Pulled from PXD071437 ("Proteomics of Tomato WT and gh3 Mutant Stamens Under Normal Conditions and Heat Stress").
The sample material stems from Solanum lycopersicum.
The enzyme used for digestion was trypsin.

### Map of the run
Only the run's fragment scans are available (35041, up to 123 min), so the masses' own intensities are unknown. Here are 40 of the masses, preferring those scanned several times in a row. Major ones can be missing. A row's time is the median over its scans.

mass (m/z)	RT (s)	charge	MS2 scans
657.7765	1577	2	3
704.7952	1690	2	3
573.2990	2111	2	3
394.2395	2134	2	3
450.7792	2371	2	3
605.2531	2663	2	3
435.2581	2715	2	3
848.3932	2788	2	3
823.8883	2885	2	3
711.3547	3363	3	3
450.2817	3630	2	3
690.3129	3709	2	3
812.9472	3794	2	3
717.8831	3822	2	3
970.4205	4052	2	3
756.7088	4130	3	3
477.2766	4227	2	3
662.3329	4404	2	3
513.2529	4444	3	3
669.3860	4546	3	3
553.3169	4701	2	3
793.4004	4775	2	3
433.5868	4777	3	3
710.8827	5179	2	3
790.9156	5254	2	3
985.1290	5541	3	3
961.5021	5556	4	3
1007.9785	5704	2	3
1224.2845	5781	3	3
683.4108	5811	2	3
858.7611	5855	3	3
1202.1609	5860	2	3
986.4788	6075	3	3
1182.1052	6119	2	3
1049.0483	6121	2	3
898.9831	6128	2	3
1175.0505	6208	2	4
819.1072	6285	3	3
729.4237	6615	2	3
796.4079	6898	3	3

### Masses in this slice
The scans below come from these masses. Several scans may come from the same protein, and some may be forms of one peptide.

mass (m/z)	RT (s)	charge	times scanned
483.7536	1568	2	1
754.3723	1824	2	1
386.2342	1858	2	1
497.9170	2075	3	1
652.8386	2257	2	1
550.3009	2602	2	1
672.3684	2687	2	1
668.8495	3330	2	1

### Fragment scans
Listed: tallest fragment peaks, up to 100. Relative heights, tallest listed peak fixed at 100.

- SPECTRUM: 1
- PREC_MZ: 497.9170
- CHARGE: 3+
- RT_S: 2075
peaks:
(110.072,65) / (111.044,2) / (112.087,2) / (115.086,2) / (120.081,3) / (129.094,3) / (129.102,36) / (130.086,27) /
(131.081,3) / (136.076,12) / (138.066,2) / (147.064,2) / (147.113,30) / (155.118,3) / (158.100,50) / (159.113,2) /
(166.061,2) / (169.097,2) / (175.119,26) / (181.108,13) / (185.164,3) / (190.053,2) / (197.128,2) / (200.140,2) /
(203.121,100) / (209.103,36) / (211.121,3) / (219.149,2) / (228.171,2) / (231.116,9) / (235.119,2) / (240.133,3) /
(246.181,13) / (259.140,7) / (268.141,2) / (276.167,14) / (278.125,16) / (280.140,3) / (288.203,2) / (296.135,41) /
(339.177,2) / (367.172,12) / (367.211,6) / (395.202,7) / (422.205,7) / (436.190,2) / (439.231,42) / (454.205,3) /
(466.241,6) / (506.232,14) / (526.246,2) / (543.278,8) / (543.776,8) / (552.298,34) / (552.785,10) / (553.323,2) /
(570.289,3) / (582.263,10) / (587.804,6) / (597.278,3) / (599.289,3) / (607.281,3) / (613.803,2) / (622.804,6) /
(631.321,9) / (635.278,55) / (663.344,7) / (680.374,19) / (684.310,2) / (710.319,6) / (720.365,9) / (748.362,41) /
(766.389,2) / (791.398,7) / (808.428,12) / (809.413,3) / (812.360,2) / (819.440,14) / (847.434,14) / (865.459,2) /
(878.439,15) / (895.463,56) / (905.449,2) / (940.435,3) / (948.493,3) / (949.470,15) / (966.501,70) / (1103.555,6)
Best hit: MVSAHASQQIYTR - confident
Source protein: Small ribosomal subunit protein eS25 (RPS25, P46301)
Interpreted peaks: {"203.12": "a2", "966.50": "y8", "110.07": "imm H", "895.46": "y7", "439.23": "y3", "296.14": "internal SAH", "209.10": "internal AH", "175.12": "y1", "680.37": "y5", "278.13": "internal SAH-H2O", "949.47": "y8-NH3", "878.44": "y7-NH3", "276.17": "y2", "181.11": "internal AH-CO", "808.43": "y6", "136.08": "imm Y", "367.17": "internal SAHA", "631.32": "y11++", "231.12": "b2", "543.78": "y9-NH3++", "543.28": "y9-H2O++", "663.34": "y5-NH3", "395.20": "internal VSAH", "259.14": "y2-NH3", "791.40": "y6-NH3", "422.21": "y3-NH3", "1103.56": "y9", "622.80": "y11-NH3++", "587.80": "y10++", "940.44": "b9", "597.28": "b6", "948.49": "y8-H2O", "280.14": "internal AHA", "526.25": "b5", "812.36": "b8", "684.31": "b7", "112.09": "imm R-NH3"}
Likely interfering peptide: ARYDEIVK (2+, m/z 497.27): y1 147.11, y2 246.18, b4 506.23, b5 635.28, b6 748.36, b7 847.43

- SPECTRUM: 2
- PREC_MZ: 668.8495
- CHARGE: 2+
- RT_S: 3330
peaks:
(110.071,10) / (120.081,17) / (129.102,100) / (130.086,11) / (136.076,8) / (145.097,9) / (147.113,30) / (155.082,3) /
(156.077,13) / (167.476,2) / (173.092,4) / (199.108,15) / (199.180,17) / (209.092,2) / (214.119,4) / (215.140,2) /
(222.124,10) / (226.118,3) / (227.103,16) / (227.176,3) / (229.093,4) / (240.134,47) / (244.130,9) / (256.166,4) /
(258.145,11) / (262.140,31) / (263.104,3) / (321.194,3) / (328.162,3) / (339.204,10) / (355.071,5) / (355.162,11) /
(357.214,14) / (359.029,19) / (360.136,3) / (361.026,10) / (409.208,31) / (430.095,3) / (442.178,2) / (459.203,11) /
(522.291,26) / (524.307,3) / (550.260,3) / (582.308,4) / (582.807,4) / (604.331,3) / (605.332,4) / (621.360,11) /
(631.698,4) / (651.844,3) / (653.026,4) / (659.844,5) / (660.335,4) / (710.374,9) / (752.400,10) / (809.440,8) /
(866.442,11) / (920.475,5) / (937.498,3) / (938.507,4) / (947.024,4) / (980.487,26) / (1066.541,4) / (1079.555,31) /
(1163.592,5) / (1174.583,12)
Best hit: EKVNNMVLFDK - confident
Source protein: Small ribosomal subunit protein eS25 (RPS25, P46301)
Interpreted peaks: {"129.10": "y1-H2O", "240.13": "b2-H2O", "262.14": "y2", "409.21": "y3", "1079.56": "y9", "147.11": "y1", "980.49": "y8", "522.29": "y4", "120.08": "imm F", "357.21": "b3", "621.36": "y5", "866.44": "y7", "130.09": "y1-NH3", "258.15": "b2", "459.20": "internal VNNM", "752.40": "y6", "339.20": "b3-H2O", "244.13": "y2-H2O", "659.84": "precursor-H2O++", "229.09": "internal NN", "660.34": "precursor-NH3++", "214.12": "internal VN", "604.33": "y10++", "328.16": "internal VNN", "360.14": "internal NNM", "263.10": "internal FD"}

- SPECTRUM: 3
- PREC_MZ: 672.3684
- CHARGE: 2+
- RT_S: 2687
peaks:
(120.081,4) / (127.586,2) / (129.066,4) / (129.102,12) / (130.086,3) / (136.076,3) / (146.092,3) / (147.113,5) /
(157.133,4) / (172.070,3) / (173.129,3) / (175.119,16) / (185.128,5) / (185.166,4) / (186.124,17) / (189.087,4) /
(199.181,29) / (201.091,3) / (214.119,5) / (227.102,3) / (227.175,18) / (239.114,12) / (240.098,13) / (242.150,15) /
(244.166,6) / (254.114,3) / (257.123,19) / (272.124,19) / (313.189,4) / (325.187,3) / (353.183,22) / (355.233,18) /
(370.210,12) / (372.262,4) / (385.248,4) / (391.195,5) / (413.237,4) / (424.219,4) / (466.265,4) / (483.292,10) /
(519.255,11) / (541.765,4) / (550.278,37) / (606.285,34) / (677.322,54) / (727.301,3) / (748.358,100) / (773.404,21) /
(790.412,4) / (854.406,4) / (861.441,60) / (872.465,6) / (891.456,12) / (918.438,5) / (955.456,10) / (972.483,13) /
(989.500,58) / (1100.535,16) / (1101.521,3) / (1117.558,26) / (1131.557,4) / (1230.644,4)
Best hit: ILQQLAASQSER - confident
Source protein: Ubiquitin carboxyl-terminal hydrolase (A0A3Q7IWA6)
Interpreted peaks: {"748.36": "y7", "861.44": "y8", "989.50": "y9", "677.32": "y6", "550.28": "y10-H2O++", "606.29": "y5", "199.18": "a2", "1117.56": "y10", "257.12": "internal QQ", "227.18": "b2", "355.23": "b3", "175.12": "y1", "1100.54": "y10-NH3", "242.15": "internal LQ", "972.48": "y9-NH3", "370.21": "internal LQQ", "519.26": "y4", "483.29": "b4", "185.13": "internal LA", "391.20": "y3", "157.13": "internal LA-CO", "1230.64": "y11", "313.19": "internal QLA", "466.27": "b4-NH3"}

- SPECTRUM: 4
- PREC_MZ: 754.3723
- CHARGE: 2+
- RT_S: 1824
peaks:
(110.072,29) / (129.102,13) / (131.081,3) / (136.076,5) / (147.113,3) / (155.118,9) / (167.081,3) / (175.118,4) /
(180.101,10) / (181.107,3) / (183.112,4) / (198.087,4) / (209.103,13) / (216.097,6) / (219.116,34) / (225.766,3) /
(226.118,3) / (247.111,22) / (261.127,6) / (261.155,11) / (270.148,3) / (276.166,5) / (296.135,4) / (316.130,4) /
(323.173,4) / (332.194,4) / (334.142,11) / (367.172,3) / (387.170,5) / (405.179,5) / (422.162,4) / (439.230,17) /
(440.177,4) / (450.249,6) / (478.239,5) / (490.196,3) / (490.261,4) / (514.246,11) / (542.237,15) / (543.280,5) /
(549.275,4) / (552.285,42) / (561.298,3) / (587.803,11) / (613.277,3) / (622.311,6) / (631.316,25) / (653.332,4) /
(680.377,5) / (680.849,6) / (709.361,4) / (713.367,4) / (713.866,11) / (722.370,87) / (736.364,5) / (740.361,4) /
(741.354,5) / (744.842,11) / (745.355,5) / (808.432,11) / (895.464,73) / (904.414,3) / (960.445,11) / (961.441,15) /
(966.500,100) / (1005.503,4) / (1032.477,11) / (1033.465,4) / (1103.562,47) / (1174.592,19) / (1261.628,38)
Compared with scan 1, the neutral mass is about 16.00 Da heavier. Recurring here: that scan's y3, y5, y6, y7, y8, y9, y10++ and y11++. Shifted by that mass: scan 1's b2 to 247.11, b5 to 542.24, b6 to 613.28.
Best hit: M[+15.9949]VSAHASQQIYTR - confident
Source protein: Small ribosomal subunit protein eS25 (RPS25, P46301)
Interpreted peaks: {"966.50": "y8", "722.37": "precursor-CH4SO++", "895.46": "y7", "1103.56": "y9", "552.29": "y9++", "1261.63": "y11", "219.12": "a2", "110.07": "imm H", "631.32": "y11++", "247.11": "b2", "1174.59": "y10", "439.23": "y3", "542.24": "b5", "209.10": "internal AH", "514.25": "a5", "334.14": "b3", "587.80": "y10++", "808.43": "y6", "680.85": "y12++", "216.10": "internal SQ", "622.31": "y11-H2O++", "276.17": "y2", "680.38": "y5", "745.36": "precursor-H2O++", "387.17": "b4-H2O", "478.24": "b5-CH4SO", "136.08": "imm Y", "405.18": "b4", "543.28": "y9-H2O++", "183.11": "b2-CH4SO", "296.14": "internal SAH", "175.12": "y1", "198.09": "internal SQ-H2O", "549.28": "b6-CH4SO", "316.13": "b3-H2O", "181.11": "internal AH-CO", "613.28": "b6", "367.17": "internal SAHA"}

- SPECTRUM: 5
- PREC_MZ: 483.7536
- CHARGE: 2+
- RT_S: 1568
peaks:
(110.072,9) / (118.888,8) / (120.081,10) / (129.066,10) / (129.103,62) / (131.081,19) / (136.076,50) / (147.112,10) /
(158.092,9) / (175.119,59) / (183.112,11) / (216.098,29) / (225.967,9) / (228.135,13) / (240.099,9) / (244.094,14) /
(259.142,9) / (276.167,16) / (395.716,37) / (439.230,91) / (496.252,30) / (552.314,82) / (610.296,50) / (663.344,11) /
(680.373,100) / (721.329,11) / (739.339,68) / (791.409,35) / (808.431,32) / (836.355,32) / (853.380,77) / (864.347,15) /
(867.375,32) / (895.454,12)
Relative to scan 1, the neutral mass is about 525.24 Da lighter. Recurring here: that scan's y1, y2, y3, y5, y6 and y7.
Best hit: ASQQIYTR - confident
Source protein: Small ribosomal subunit protein eS25 (RPS25, P46301)
Interpreted peaks: {"680.37": "y5", "439.23": "y3", "552.31": "y4", "175.12": "y1", "136.08": "imm Y", "395.72": "y6-H2O++", "791.41": "y6-NH3", "808.43": "y6", "216.10": "internal SQ", "131.08": "a2", "276.17": "y2", "895.45": "y7", "663.34": "y5-NH3", "158.09": "y1-NH3", "259.14": "a3"}

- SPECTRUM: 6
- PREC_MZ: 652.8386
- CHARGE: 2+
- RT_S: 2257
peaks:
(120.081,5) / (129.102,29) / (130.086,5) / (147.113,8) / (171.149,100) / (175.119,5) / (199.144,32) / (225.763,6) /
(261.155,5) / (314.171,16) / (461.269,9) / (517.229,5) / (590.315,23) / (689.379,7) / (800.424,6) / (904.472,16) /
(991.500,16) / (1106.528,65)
Best hit: VVDSSQVESLNK - confident
Source protein: Ubiquitin carboxyl-terminal hydrolase (A0A3Q7IWA6)
Interpreted peaks: {"171.15": "a2", "1106.53": "y10", "199.14": "b2", "129.10": "y1-H2O", "590.32": "y5", "314.17": "b3", "904.47": "y8", "991.50": "y9", "461.27": "y4", "147.11": "y1", "689.38": "y6", "130.09": "y1-NH3", "261.16": "y2"}

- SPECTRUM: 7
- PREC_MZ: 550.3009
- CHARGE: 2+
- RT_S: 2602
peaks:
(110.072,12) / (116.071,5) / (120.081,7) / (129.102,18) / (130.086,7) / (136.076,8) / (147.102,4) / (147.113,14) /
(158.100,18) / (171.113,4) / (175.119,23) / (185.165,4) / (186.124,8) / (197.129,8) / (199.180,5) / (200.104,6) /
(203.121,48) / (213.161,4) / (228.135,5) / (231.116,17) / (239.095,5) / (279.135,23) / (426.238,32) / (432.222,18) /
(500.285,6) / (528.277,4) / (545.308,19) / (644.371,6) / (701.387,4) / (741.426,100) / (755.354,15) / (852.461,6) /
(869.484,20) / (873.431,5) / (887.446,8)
Best hit: MVQPVIQER - confident
Source protein: Ubiquitin carboxyl-terminal hydrolase (A0A3Q7IWA6)
Interpreted peaks: {"741.43": "y6", "203.12": "a2", "426.24": "y7-H2O++", "175.12": "y1", "869.48": "y7", "545.31": "y4", "432.22": "y3", "231.12": "b2", "197.13": "internal PV", "644.37": "y5", "852.46": "y7-NH3", "228.14": "internal VQ", "185.17": "internal VI-CO", "528.28": "y4-NH3", "213.16": "internal VI"}

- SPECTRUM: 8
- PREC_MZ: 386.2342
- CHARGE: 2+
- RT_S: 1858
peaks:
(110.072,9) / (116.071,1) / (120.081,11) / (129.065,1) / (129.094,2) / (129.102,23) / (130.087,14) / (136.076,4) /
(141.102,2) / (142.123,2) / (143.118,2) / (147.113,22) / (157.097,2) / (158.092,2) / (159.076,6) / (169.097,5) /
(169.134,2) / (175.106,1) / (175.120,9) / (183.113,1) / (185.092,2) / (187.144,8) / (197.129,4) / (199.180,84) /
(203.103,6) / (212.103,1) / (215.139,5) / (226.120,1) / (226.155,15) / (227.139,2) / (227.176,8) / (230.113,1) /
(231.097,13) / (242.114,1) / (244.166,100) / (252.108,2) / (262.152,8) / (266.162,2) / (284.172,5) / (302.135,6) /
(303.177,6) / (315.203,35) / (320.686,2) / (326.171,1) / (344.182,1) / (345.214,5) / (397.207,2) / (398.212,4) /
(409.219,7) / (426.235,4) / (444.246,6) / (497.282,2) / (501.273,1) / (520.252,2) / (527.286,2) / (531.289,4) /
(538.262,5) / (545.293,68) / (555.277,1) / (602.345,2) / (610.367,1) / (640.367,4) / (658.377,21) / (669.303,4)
Best hit: LITEAPK - confident
Source protein: a variant or close relative of Small ribosomal subunit protein eS25 (RPS25, P46301)
Interpreted peaks: {"244.17": "y2", "199.18": "a2", "545.29": "y5", "315.20": "y3", "129.10": "y1-H2O", "147.11": "y1", "658.38": "y6", "226.16": "y2-H2O", "130.09": "y1-NH3", "231.10": "internal TE", "227.18": "b2", "187.14": "internal IT-CO", "302.14": "internal TEA", "203.10": "internal TE-CO", "444.25": "y4", "169.10": "internal AP", "215.14": "internal IT", "197.13": "internal IT-H2O", "640.37": "y6-H2O", "426.24": "y4-H2O", "141.10": "internal AP-CO", "527.29": "y5-H2O", "320.69": "y6-H2O++", "227.14": "y2-NH3", "326.17": "internal ITE-H2O", "344.18": "internal ITE"}

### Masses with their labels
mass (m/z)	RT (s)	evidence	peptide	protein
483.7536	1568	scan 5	ASQQIYTR	RPS25
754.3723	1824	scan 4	M[+15.9949]VSAHASQQIYTR	RPS25
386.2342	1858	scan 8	LITEAPK	a variant or close relative of RPS25
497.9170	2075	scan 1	MVSAHASQQIYTR	RPS25
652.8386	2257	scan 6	VVDSSQVESLNK	Ubiquitin carboxyl-terminal hydrolase (A0A3Q7IWA6)
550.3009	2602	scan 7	MVQPVIQER	Ubiquitin carboxyl-terminal hydrolase (A0A3Q7IWA6)
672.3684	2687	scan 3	ILQQLAASQSER	Ubiquitin carboxyl-terminal hydrolase (A0A3Q7IWA6)
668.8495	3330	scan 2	EKVNNMVLFDK	RPS25

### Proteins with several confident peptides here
- Scans 1, 2, 4, 5 and 8: 4 peptides of Small ribosomal subunit protein eS25 (RPS25, P46301) or of its close relatives.
- Scans 3, 6 and 7: 3 peptides of Ubiquitin carboxyl-terminal hydrolase (A0A3Q7IWA6). These scans cover residues 196-204 and 242-265 of its 334 residues.